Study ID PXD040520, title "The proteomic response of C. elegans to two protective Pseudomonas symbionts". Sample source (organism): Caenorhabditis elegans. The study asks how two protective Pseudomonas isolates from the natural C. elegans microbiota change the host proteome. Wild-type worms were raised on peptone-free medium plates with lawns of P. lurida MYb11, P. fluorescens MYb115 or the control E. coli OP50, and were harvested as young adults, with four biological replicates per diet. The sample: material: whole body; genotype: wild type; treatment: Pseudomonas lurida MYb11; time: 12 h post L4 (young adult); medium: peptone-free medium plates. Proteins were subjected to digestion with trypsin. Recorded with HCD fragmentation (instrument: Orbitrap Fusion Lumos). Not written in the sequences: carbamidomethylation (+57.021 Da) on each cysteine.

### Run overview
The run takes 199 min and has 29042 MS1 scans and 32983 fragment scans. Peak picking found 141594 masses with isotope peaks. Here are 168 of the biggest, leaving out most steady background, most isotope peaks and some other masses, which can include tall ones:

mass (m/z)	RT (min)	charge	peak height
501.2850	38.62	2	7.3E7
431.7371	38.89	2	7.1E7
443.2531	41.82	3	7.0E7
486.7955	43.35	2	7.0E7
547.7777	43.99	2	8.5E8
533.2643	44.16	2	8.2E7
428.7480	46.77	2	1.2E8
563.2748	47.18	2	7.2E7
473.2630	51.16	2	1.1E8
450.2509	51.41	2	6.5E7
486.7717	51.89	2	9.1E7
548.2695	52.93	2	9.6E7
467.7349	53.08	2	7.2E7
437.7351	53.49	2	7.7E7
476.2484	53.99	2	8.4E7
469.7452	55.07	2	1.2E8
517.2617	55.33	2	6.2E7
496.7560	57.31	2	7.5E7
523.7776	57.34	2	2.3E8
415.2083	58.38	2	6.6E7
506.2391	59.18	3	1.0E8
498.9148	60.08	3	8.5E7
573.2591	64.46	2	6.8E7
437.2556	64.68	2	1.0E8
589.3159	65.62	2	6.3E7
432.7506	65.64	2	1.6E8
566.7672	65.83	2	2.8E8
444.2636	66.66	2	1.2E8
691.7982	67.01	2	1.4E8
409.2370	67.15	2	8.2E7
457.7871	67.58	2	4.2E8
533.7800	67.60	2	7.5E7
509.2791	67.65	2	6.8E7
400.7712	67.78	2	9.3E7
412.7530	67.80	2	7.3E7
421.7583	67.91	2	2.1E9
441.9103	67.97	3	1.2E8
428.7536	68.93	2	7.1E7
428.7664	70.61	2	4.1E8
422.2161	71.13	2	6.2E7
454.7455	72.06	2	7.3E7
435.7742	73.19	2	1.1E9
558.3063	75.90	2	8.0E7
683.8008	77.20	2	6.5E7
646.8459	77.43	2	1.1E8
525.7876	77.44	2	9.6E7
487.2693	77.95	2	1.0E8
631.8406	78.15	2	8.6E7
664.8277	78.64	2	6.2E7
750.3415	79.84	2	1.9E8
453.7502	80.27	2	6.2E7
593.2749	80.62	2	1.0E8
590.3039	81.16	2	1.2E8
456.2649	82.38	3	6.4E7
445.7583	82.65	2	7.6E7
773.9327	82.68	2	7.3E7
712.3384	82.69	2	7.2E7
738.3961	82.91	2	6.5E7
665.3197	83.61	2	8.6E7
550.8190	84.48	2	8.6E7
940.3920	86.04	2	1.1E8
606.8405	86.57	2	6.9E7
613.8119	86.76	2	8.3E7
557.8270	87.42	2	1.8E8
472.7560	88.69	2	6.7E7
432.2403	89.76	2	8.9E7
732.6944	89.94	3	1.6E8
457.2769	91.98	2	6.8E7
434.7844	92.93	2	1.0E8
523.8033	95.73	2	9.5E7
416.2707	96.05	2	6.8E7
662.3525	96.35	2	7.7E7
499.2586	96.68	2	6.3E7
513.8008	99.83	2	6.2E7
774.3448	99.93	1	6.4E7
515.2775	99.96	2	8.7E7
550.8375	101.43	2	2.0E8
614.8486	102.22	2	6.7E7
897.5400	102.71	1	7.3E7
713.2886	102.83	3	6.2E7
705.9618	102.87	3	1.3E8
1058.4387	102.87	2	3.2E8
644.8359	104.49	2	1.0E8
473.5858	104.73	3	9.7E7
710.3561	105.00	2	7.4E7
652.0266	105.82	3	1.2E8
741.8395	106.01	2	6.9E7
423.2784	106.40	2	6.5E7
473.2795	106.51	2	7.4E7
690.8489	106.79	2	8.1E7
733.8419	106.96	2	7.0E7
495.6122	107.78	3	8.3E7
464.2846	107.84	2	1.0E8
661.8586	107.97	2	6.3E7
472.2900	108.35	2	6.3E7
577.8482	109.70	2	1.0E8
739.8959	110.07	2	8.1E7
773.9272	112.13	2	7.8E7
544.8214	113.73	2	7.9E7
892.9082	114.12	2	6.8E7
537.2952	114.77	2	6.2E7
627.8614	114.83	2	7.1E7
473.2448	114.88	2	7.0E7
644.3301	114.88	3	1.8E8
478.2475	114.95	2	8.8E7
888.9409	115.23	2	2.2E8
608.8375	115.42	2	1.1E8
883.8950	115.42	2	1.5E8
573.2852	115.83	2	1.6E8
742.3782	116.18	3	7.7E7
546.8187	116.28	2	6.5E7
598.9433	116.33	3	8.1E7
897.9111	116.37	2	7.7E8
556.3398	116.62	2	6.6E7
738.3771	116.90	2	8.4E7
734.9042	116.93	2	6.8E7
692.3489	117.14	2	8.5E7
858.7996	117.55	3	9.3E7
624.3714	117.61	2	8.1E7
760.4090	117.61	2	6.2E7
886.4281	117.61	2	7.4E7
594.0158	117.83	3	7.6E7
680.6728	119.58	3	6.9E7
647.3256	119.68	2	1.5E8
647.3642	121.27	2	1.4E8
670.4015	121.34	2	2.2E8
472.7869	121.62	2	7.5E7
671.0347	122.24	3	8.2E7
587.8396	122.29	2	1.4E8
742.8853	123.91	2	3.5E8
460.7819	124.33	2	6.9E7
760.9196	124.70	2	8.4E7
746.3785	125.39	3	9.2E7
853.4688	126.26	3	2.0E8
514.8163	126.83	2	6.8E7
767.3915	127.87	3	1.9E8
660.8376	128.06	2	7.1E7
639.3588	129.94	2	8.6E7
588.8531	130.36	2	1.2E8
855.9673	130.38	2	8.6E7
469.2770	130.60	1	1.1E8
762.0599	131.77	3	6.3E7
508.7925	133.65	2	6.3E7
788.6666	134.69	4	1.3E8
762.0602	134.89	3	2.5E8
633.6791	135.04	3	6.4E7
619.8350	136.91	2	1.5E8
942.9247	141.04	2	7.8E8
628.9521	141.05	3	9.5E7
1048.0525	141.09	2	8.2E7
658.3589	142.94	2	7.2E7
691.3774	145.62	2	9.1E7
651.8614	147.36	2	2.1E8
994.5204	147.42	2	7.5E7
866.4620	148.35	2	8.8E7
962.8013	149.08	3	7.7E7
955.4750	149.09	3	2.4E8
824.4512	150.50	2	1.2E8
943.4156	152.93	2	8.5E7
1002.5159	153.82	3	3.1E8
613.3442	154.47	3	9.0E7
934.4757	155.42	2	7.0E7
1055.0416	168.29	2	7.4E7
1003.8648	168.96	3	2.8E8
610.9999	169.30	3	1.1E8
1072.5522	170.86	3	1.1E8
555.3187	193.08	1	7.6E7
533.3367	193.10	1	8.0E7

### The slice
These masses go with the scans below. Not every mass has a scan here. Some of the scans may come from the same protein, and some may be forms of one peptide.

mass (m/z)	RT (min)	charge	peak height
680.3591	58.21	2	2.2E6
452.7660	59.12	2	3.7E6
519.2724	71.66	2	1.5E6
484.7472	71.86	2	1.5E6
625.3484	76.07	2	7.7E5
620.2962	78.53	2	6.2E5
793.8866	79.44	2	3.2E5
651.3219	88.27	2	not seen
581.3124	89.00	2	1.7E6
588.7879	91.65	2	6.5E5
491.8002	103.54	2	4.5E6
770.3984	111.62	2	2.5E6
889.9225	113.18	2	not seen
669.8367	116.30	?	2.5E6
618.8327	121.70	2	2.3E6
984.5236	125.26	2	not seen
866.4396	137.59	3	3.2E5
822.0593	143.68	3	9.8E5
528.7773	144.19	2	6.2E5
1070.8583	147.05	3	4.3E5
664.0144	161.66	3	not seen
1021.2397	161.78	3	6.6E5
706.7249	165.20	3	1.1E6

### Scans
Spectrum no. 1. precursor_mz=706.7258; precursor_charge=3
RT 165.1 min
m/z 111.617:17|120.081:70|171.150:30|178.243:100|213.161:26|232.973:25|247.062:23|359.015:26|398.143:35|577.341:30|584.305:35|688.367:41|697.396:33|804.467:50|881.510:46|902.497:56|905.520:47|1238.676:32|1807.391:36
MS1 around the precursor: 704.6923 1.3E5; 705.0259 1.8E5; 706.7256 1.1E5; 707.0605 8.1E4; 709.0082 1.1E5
Labelled peaks:
ion	m/z
imm(F)	120.081
b2	213.161
y5	577.341
b5	584.305
y6-NH3	688.367
b6	697.396
y7	804.467
b8	881.510
y8	905.520
Possible identities:
1. VLDQQIALFGQTVQGLLM(ox)K (fairly confident, 90%)

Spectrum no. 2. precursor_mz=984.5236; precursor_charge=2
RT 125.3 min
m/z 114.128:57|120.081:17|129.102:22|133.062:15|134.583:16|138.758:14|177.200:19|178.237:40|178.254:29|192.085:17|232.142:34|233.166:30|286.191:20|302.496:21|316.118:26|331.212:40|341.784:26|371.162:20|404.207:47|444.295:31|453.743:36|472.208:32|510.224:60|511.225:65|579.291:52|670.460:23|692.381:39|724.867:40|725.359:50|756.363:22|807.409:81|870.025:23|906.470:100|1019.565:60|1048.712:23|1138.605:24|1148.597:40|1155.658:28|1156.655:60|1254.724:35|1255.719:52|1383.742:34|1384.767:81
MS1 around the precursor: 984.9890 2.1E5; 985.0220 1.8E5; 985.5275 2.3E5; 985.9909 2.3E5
Labelled peaks:
ion	m/z
a2	129.102
y2	232.142
internal DEA	316.118
y3	331.212
y4	444.295
b5	472.208
y6	670.460
y12++	692.381
y16++	906.470
y10-NH3	1138.605
y10	1155.658
y11	1254.724
y11 isotope	1255.719
y12	1383.742
Possible identities:
1. GVDEAIEVQQNDIIIVGR (confident, 99%)

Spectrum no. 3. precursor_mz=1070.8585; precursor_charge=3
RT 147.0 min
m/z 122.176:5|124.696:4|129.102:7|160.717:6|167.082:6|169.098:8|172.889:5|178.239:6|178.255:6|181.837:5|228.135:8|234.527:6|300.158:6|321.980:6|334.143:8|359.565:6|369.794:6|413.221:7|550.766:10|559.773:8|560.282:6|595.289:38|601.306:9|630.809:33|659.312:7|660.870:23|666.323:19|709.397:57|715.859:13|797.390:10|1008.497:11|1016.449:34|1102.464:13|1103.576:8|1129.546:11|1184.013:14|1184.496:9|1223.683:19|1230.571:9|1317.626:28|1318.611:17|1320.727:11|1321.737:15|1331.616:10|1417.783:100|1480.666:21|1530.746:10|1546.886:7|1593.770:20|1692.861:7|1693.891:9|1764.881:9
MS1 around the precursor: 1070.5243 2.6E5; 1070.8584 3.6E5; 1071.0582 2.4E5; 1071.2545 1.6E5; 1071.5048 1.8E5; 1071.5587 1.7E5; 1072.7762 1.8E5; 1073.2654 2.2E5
Labelled peaks:
ion	m/z
y1-H2O	129.102
b2-H2O	169.098
internal IGE	300.158
internal PPAF	413.221
y12++	659.312
y14++	797.390
y19-H2O++	1008.497
y9	1016.449
y10	1129.546
y11	1230.571
y12	1317.626
y13	1480.666
y14	1593.770
y15	1692.861
Possible identities:
1. VSPPAFFQTNSQAAAVLYSTIGEHCGLSEK with an M+1 precursor (tentative, 60%)

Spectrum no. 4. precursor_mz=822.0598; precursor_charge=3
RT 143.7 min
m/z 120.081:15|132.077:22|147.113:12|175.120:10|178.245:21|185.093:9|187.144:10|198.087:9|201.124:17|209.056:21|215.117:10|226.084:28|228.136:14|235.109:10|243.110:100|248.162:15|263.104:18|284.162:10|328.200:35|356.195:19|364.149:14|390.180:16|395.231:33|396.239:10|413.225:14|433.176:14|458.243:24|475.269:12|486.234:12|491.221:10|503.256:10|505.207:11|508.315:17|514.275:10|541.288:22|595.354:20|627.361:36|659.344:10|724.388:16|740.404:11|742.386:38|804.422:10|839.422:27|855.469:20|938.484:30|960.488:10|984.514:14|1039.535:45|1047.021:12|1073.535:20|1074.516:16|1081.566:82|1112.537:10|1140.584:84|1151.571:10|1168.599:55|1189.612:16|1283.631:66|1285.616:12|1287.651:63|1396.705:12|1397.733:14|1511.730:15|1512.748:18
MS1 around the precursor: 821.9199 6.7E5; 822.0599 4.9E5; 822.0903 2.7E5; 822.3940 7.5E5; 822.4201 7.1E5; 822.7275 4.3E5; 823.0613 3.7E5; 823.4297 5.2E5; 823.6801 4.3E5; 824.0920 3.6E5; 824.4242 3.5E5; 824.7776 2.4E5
Labelled peaks:
ion	m/z
imm(F)	120.081
y1	175.120
internal SP	185.093
internal LS	201.124
a2	215.117
b2-NH3	226.084
internal FD-CO	235.109
b2	243.110
internal FD	263.104
internal TFD	364.149
b3	390.180
y3	413.225
b4	505.207
y4	514.275
y9++	541.288
y5	627.361
y6	742.386
y7	855.469
y8	984.514
y9	1081.566
y10-NH3	1151.571
y10	1168.599
y11	1283.631
y12	1396.705
y13	1511.730
Possible identities:
1. NQFDLSTFDIDSPEIDLTHTR (confident, 99%)
Probably mixed in: GANLFTTVDESIFTK, charge 2, m/z 821.92; its peaks: y1 147.113, y2 248.162, b4 356.195, y3 395.231, y4 508.315, y6 724.388, b8 804.422, y7 839.422, y8 938.484, y9 1039.535, y10 1140.584, y11 1287.651

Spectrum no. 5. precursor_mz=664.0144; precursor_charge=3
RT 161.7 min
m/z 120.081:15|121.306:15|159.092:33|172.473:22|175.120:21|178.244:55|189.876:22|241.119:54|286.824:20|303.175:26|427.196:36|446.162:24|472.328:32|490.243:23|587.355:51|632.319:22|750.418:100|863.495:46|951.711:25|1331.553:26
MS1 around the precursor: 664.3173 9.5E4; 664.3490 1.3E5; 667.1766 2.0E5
Labelled peaks:
ion	m/z
imm(F)	120.081
y1	175.120
y4	472.328
y5	587.355
y6	750.418
Possible identities:
1. QPFQEPTGELLYDLLAR (fairly confident, 90%)

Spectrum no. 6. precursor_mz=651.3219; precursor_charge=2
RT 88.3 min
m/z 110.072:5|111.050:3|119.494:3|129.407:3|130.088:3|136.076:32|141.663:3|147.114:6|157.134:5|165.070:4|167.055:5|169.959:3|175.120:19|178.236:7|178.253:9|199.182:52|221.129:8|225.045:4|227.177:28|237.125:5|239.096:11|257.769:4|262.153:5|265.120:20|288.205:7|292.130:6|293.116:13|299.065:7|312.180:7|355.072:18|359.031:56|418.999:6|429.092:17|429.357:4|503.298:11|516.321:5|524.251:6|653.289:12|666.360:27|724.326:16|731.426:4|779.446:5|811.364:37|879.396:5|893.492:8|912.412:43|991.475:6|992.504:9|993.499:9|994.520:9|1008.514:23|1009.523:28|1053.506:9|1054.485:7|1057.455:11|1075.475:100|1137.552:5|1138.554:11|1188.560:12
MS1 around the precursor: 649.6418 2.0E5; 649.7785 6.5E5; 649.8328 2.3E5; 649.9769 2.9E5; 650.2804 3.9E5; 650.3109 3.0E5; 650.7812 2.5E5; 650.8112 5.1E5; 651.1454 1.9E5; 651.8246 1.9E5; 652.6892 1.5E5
Labelled peaks:
ion	m/z
imm(Y)	136.076
y1	175.120
a2	199.182
b2	227.177
internal YT-CO	237.125
internal YT	265.120
y4	524.251
y5	653.289
y6	724.326
y7	811.364
y8	912.412
y9-H2O	1057.455
y9	1075.475
y10	1188.560
Possible identities:
1. IIYTSAEFSDR (confident, 99%)

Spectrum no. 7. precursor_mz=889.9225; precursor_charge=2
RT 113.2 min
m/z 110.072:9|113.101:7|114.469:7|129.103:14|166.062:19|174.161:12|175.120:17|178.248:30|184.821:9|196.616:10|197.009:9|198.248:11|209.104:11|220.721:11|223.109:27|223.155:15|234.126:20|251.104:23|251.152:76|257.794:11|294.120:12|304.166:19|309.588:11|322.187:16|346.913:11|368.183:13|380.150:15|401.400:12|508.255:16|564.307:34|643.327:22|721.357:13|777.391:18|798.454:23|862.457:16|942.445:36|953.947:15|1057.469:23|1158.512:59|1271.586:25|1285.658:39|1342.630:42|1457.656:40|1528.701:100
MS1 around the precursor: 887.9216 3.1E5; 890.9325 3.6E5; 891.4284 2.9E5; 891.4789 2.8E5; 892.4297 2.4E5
Labelled peaks:
ion	m/z
imm(H)	110.072
y1	175.120
internal HA	209.104
a2	223.155
b2	251.152
b3	322.187
b5	508.255
y7	942.445
y8	1057.469
y9	1158.512
y10	1271.586
y11	1342.630
y12	1457.656
y13	1528.701
Possible identities:
1. LHADAITDFNEEFTR (confident, 99%)

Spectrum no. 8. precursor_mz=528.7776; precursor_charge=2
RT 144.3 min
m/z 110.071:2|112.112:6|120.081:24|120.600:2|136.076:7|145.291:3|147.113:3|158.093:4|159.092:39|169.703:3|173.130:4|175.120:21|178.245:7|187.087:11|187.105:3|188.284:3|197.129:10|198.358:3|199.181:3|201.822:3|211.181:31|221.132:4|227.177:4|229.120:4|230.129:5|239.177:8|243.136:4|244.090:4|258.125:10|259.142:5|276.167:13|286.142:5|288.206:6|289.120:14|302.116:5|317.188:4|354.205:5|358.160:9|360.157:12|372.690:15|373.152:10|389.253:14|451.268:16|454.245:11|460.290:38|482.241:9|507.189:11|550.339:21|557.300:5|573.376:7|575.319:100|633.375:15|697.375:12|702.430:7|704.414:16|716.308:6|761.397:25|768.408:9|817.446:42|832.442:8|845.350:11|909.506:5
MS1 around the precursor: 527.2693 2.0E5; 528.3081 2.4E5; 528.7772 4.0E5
Labelled peaks:
ion	m/z
y1-NH3	158.093
imm(W)	159.092
y1	175.120
a2	197.129
internal AW-CO	230.129
internal AW	258.125
y2-NH3	259.142
y2	276.167
internal WD	302.116
y6-NH3++	372.690
internal AWD	373.152
y3	389.253
a4	454.245
y4	460.290
b4	482.241
y5	575.319
y6	761.397
y7	832.442
Possible identities:
1. (pyro)-QIAWDALTR (confident, 99%)

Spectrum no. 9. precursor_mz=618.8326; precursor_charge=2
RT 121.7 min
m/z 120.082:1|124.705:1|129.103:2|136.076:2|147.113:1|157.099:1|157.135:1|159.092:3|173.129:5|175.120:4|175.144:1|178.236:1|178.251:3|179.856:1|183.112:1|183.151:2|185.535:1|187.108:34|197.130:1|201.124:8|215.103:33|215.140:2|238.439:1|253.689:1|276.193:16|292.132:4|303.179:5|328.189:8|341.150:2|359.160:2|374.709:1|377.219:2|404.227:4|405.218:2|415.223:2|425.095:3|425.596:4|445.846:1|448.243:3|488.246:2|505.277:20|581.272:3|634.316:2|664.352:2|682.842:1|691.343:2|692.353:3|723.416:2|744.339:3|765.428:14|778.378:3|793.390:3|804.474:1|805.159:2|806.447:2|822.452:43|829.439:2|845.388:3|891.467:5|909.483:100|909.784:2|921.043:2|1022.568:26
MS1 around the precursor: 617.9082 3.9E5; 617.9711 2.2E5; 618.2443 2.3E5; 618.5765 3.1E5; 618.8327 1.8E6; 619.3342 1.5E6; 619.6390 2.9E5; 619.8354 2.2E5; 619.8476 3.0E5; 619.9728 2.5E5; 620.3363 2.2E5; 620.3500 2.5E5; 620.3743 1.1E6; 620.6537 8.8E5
Labelled peaks:
ion	m/z
imm(F)	120.082
internal IS-CO	173.129
y1	175.120
internal IS-H2O	183.112
a2	187.108
internal IT-H2O	197.130
internal IS	201.124
b2	215.103
internal IT	215.140
internal SGF	292.132
b3	328.189
y6-NH3++	374.709
y3	404.227
internal ISGF	405.218
b4	415.223
y4-NH3	488.246
y4	505.277
y6	765.428
y7	822.452
y8-H2O	891.467
y8	909.483
y9	1022.568
Possible identities:
1. DVISGFITQTR (confident, 99%)

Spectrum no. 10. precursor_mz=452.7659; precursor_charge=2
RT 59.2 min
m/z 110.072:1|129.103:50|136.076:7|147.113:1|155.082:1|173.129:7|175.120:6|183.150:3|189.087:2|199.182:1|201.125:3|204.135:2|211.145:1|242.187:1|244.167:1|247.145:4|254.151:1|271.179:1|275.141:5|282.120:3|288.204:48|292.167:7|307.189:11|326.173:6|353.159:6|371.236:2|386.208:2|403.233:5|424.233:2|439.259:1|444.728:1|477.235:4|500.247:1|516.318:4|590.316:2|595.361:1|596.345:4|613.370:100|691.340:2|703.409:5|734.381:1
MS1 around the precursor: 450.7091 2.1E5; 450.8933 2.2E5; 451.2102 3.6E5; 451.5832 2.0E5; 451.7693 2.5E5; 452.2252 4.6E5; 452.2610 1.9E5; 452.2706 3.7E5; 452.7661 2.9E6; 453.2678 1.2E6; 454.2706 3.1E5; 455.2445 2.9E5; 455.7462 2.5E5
Labelled peaks:
ion	m/z
imm(Y)	136.076
y1	175.120
internal PI-CO	183.150
internal PI	211.145
y2-NH3	271.179
b2-NH3	275.141
y2	288.204
b2	292.167
y5++	307.189
internal PID	326.173
y6++	371.236
y3-NH3	386.208
y3	403.233
internal PIDL	439.259
y4	516.318
y5-H2O	595.361
y5-NH3	596.345
y5	613.370
Possible identities:
1. YKPIDLR (confident, 99%)

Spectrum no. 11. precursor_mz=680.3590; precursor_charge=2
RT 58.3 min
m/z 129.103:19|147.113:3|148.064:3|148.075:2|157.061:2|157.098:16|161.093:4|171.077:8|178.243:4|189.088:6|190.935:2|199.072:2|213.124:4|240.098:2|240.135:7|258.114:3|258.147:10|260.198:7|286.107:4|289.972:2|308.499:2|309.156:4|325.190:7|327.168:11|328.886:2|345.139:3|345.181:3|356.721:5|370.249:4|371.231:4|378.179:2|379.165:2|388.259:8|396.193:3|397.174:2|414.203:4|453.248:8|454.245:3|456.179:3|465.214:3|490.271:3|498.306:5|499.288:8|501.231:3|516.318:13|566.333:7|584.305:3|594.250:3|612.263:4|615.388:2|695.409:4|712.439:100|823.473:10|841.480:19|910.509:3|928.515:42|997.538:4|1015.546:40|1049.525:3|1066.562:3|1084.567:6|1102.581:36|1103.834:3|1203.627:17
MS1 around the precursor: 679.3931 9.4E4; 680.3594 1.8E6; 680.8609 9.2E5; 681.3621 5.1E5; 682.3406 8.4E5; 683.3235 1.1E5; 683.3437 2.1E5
Labelled peaks:
ion	m/z
a2	129.103
y1	147.113
b2	157.098
internal TS-CO	161.093
internal TS-H2O	171.077
internal TS	189.088
b3-H2O	240.135
b3	258.147
y2	260.198
internal PVQ	325.190
b4-H2O	327.168
b4	345.181
y6++	356.721
y3-H2O	370.249
y3-NH3	371.231
y3	388.259
b5-H2O	414.203
internal PVQQ	453.248
y4-H2O	498.306
y4-NH3	499.288
b6-H2O	501.231
y4	516.318
internal PVQQL	566.333
y5	615.388
y6-NH3	695.409
y6	712.439
y7-H2O	823.473
y7	841.480
y8-H2O	910.509
y8	928.515
y9-H2O	997.538
y9	1015.546
y10-H2O	1084.567
y10	1102.581
y11	1203.627
Possible identities:
1. GVTSSSEPVQQLK (confident, 99%)

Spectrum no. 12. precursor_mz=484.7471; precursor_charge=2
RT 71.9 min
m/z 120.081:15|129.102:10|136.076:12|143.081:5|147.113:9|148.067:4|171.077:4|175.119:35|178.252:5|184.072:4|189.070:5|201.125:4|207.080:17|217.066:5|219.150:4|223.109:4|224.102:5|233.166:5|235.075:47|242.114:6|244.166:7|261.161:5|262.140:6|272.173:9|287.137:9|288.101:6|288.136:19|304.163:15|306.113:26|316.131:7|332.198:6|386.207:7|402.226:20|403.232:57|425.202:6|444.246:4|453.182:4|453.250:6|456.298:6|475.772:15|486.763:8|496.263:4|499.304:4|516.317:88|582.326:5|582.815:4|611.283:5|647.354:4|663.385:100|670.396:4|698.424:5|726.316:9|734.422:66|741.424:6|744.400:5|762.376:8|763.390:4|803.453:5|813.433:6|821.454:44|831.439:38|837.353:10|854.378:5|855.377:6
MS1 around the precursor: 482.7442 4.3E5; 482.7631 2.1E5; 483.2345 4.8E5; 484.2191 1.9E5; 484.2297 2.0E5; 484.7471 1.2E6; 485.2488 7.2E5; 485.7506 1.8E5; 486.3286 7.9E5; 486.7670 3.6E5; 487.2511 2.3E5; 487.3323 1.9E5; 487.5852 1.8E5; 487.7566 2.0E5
Labelled peaks:
ion	m/z
imm(F)	120.081
b2-CH4SO	171.077
y1	175.119
a2	207.080
b2-H2O	217.066
internal FI-CO	233.166
b2	235.075
b3-CH4SO	242.114
internal FI	261.161
y2-NH3	287.137
b3-H2O	288.101
y2	304.163
b3	306.113
y5++	332.198
y3-NH3	386.207
y7-H2O++	402.226
y3	403.232
b4	453.182
y4	516.317
y5	663.385
y6	734.422
y7	821.454
Possible identities:
1. M(ox)SAFIVER (confident, 99%)

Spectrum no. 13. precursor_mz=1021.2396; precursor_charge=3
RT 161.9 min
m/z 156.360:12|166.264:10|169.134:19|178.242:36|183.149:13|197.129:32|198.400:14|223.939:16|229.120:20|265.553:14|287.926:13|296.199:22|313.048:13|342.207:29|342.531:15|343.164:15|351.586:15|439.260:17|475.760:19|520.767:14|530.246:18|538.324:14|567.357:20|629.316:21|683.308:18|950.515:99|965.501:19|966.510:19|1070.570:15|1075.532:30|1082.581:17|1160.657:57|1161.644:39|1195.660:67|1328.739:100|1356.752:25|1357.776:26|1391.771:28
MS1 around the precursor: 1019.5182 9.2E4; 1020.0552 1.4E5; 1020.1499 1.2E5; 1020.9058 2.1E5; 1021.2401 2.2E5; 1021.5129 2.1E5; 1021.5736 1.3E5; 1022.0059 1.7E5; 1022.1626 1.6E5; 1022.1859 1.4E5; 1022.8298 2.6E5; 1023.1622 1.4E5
Labelled peaks: -
Possible identities: none found

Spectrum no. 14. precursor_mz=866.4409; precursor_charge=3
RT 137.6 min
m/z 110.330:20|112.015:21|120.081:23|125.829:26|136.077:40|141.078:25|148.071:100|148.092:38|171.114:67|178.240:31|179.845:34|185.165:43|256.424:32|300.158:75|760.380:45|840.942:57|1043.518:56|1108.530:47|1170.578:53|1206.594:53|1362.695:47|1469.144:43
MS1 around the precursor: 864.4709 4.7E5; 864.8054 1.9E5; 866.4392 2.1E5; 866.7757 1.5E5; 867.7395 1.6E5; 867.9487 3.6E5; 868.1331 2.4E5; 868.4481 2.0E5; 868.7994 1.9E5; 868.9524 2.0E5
Labelled peaks:
ion	m/z
imm(F)	120.081
imm(Y)	136.077
b2	171.114
b3	300.158
y20++	1043.518
y11	1206.594
y13	1362.695
Possible identities:
1. VAEIVGAYDLGFGVVM(ox)GAHQSIGYK (tentative, 60%)

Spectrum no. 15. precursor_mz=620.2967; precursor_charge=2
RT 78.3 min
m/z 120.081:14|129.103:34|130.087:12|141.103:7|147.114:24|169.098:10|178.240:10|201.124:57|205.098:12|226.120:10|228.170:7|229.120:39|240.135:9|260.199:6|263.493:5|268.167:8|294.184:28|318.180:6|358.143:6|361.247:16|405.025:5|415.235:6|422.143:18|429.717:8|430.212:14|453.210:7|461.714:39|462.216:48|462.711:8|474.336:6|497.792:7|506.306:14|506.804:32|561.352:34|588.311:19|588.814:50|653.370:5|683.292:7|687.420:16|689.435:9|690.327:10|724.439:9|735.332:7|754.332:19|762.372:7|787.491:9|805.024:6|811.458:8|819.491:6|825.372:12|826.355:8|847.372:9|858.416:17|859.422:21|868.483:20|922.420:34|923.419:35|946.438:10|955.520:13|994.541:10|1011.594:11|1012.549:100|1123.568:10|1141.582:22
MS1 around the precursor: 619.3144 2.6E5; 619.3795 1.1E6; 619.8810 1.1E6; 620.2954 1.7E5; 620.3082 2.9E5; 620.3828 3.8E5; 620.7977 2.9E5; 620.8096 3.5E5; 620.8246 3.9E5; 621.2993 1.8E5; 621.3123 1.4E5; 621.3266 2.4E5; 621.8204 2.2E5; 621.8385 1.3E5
Labelled peaks:
ion	m/z
imm(F)	120.081
y1-H2O	129.103
y1-NH3	130.087
y1	147.114
b2	205.098
b3	318.180
b4	415.235
y9++	461.714
y6	683.292
y7-CH4SO	690.327
y7	754.332
y8	825.372
y9-CH4SO	858.416
y9	922.420
y9 isotope	923.419
b10	946.438
Possible identities:
1. FGIPAACTGAM(ox)K (confident, 99%)
Probably mixed in: VEGSGSYSITIK, charge 2, m/z 620.82; its peaks: b2 229.120, y2 260.199, y3 361.247, y7 811.458, y8 868.483, y9 955.520, y11 1141.582

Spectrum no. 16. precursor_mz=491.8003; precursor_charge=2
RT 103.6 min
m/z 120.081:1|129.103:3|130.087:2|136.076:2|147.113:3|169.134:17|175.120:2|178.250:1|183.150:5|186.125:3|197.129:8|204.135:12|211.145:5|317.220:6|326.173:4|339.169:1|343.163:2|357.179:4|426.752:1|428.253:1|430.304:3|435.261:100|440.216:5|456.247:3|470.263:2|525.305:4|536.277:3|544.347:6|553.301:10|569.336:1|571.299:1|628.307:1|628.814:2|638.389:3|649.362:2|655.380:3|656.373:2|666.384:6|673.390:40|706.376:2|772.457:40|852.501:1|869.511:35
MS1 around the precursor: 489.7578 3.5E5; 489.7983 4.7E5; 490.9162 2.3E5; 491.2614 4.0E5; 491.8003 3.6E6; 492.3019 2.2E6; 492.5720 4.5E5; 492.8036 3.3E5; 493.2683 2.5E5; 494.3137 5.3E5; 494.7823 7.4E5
Labelled peaks:
ion	m/z
y1-H2O	129.103
y1-NH3	130.087
y1	147.113
internal PV-CO	169.134
a2	183.150
y2-H2O	186.125
internal PV	197.129
y2	204.135
b2	211.145
y3	317.220
internal PVE	326.173
internal ENL-H2O	339.169
internal VEN	343.163
internal ENL	357.179
y4	430.304
y8++	435.261
internal PVEN	440.216
internal VENL	456.247
internal ENLL	470.263
a5	525.305
b5-NH3	536.277
y5	544.347
b5	553.301
a6	638.389
b6-NH3	649.362
y6-H2O	655.380
b6	666.384
y6	673.390
y7	772.457
y8	869.511
Possible identities:
1. IPVENLLGK (confident, 99%)

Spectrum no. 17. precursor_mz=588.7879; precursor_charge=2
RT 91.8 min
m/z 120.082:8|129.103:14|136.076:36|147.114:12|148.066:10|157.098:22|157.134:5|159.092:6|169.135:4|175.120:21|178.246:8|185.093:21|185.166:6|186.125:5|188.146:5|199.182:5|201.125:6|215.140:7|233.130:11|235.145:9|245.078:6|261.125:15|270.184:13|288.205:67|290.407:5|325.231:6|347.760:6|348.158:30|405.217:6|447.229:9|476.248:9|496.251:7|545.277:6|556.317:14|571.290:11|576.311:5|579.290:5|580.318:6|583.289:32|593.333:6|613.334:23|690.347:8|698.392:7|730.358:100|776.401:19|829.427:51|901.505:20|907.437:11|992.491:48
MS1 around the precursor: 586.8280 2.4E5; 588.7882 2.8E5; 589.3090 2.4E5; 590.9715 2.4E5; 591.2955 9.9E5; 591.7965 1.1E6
Labelled peaks:
ion	m/z
imm(F)	120.082
imm(Y)	136.076
a2	157.098
y1	175.120
b2	185.093
internal PY-CO	233.130
internal PY	261.125
b3	348.158
internal VFSA	405.217
b4	447.229
y4	496.251
y9++	545.277
y5	583.289
y6	730.358
y7	829.427
y8	992.491
Possible identities:
1. SPYVFSASYR (confident, 99%)

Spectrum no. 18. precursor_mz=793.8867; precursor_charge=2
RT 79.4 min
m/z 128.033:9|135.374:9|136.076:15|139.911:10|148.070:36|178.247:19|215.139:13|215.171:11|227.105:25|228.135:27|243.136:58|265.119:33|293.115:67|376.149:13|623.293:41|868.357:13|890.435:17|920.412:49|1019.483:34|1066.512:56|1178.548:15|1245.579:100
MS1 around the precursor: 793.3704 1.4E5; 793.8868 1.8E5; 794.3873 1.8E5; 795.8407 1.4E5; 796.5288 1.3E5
Labelled peaks:
ion	m/z
a2	215.139
internal PE	227.105
b2	243.136
y11++	623.293
y8	920.412
y9	1019.483
y11	1245.579
Possible identities:
1. IEVPEVSQSEEGQR (fairly confident, 90%)

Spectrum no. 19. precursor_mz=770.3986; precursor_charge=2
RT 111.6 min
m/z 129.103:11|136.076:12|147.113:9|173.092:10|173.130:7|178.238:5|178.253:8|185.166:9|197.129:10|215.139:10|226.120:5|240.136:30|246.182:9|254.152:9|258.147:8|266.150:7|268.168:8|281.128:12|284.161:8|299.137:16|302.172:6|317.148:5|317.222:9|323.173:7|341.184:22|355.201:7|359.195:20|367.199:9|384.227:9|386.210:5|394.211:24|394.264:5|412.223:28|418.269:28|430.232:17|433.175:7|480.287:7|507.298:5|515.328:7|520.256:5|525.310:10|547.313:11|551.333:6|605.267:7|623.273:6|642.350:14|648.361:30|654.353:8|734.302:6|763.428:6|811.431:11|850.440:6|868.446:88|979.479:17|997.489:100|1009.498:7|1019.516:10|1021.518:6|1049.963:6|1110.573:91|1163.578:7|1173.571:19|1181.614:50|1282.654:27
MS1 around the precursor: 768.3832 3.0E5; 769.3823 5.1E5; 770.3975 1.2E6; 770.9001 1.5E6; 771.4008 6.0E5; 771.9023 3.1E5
Labelled peaks:
ion	m/z
y1-H2O	129.103
imm(Y)	136.076
y1	147.113
internal TA	173.092
internal LT-H2O	197.129
internal LT	215.139
b3-H2O	240.136
y2	246.182
b3	258.147
internal SLT-H2O	284.161
internal SLT	302.172
y3	317.222
b4-H2O	341.184
b4	359.195
b5-H2O	412.223
y4	418.269
b5	430.232
b6-H2O	525.310
y5	547.313
y6	648.361
b7-H2O	654.353
y7	811.431
y8-H2O	850.440
y8	868.446
y9-H2O	979.479
y9	997.489
y10	1110.573
y11	1181.614
y12	1282.654
Possible identities:
1. GSLTALEGYTETAVK (confident, 99%)

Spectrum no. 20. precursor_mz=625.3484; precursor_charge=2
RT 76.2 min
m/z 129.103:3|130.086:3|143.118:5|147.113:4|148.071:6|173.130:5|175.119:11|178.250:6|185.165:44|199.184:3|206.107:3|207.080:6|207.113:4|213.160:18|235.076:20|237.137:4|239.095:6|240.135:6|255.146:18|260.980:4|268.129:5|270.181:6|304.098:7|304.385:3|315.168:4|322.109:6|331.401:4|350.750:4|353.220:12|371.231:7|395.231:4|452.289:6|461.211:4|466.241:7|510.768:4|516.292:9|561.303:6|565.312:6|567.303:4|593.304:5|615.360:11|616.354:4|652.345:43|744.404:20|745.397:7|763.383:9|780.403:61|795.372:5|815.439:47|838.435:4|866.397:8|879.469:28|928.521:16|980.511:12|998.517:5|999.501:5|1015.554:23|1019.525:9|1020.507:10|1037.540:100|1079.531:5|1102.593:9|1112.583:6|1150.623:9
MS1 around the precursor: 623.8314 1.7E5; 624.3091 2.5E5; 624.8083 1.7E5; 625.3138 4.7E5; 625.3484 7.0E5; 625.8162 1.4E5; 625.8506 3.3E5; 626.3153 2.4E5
Labelled peaks:
ion	m/z
y1	175.119
a2	185.165
b2	213.160
b3	270.181
internal VQS	315.168
b4-H2O	353.220
b4	371.231
b5-H2O	452.289
y3	466.241
y4	565.312
y10-NH3++	567.303
y5	652.345
y6-NH3	763.383
y6	780.403
y7	879.469
y8	980.511
y9-H2O	1019.525
y9-NH3	1020.507
y9	1037.540
y10	1150.623
Possible identities:
1. VLGTVQSVQYR (confident, 99%)
Probably mixed in: M(ox)SSLAEVNLNR, charge 2, m/z 625.31; its peaks: b2 235.076, b3 322.109, y4 516.292, y5 615.360, y6 744.404, y7 815.439, y8 928.521, y9 1015.554, y10 1102.593

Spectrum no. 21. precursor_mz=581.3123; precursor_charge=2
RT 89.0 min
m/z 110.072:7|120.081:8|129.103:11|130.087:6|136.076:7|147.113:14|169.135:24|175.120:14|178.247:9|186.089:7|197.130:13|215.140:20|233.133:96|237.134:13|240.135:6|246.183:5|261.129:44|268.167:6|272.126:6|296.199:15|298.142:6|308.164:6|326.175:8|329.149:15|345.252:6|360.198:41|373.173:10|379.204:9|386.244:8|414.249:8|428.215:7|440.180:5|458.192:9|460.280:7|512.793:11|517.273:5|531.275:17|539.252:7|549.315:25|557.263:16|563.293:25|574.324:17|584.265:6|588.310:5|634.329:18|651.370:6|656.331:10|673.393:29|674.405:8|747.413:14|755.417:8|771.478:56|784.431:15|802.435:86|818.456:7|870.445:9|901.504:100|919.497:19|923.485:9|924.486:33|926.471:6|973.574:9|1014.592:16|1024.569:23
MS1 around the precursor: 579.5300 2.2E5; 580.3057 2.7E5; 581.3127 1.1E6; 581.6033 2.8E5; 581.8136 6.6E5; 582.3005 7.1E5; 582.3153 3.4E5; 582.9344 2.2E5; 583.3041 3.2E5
Labelled peaks:
ion	m/z
y1-H2O	129.103
y1-NH3	130.087
y1	147.113
b2-CH4SO	197.130
a2	233.133
y2	246.183
b2	261.129
b3-CH4SO	296.199
internal VND	329.149
y3	345.252
b3	360.198
internal VNDV	428.215
internal EVND	458.192
y4	460.280
precursor-CH4SO++	549.315
y5	574.324
b5	588.310
y6	673.393
y7-H2O	784.431
y7	802.435
y8	901.504
y9	1014.592
Possible identities:
1. M(ox)LVEVNDVVK (confident, 99%)

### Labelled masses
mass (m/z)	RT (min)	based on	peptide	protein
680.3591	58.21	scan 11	GVTSSSEPVQQLK	umps-1
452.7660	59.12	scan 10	YKPIDLR	rpl-35
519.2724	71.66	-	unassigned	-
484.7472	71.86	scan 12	M(ox)SAFIVER	acdh-12
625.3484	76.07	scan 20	VLGTVQSVQYR	emb-5
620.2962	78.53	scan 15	FGIPAACTGAM(ox)K	acdh-12
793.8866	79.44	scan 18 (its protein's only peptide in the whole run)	IEVPEVSQSEEGQR	pat-6 (rests on one peptide)
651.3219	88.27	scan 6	IIYTSAEFSDR	C45G9.5
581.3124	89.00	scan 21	M(ox)LVEVNDVVK	acdh-12
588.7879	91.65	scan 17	SPYVFSASYR	emb-5
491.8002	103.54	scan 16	IPVENLLGK	acdh-12
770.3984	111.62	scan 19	GSLTALEGYTETAVK	umps-1
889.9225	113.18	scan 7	LHADAITDFNEEFTR	umps-1
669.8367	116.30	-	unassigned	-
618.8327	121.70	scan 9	DVISGFITQTR	umps-1
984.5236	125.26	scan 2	GVDEAIEVQQNDIIIVGR	umps-1
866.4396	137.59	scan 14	VAEIVGAYDLGFGVVM(ox)GAHQSIGYK (uncertain)	acdh-12, if the peptide is right
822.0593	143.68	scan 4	NQFDLSTFDIDSPEIDLTHTR	sds-22
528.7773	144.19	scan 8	(pyro)-QIAWDALTR	umps-1
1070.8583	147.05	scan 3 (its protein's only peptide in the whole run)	VSPPAFFQTNSQAAAVLYSTIGEHCGLSEK with an M+1 precursor (uncertain)	trm-2a, if the peptide is right (rests on one peptide)
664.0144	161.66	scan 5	QPFQEPTGELLYDLLAR	emb-5
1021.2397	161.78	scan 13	unassigned	-
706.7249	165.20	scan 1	VLDQQIALFGQTVQGLLM(ox)K	acdh-12

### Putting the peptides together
- Scans 1, 12, 15, 16 and 21: 5 peptides of Very long-chain specific acyl-CoA dehydrogenase, mitochondrial (acdh-12, Q19057). These scans cover residues 81-90, 247-254, 285-293, 310-321 and 493-511 of its 613 residues. Scan 14 may belong here too.
- Scans 2, 7, 8, 9, 11 and 19: 6 peptides of Uridine 5'-monophosphate synthase (umps-1, G5EDZ2). These scans cover residues 294-308, 390-404, 411-421, 450-480 and 484-492 of its 497 residues.
- Scans 5, 17 and 20: 3 peptides of Suppressor of Ty 6 homolog (emb-5, P34703). These scans cover residues 1105-1121, 1132-1142 and 1426-1435 of its 1521 residues.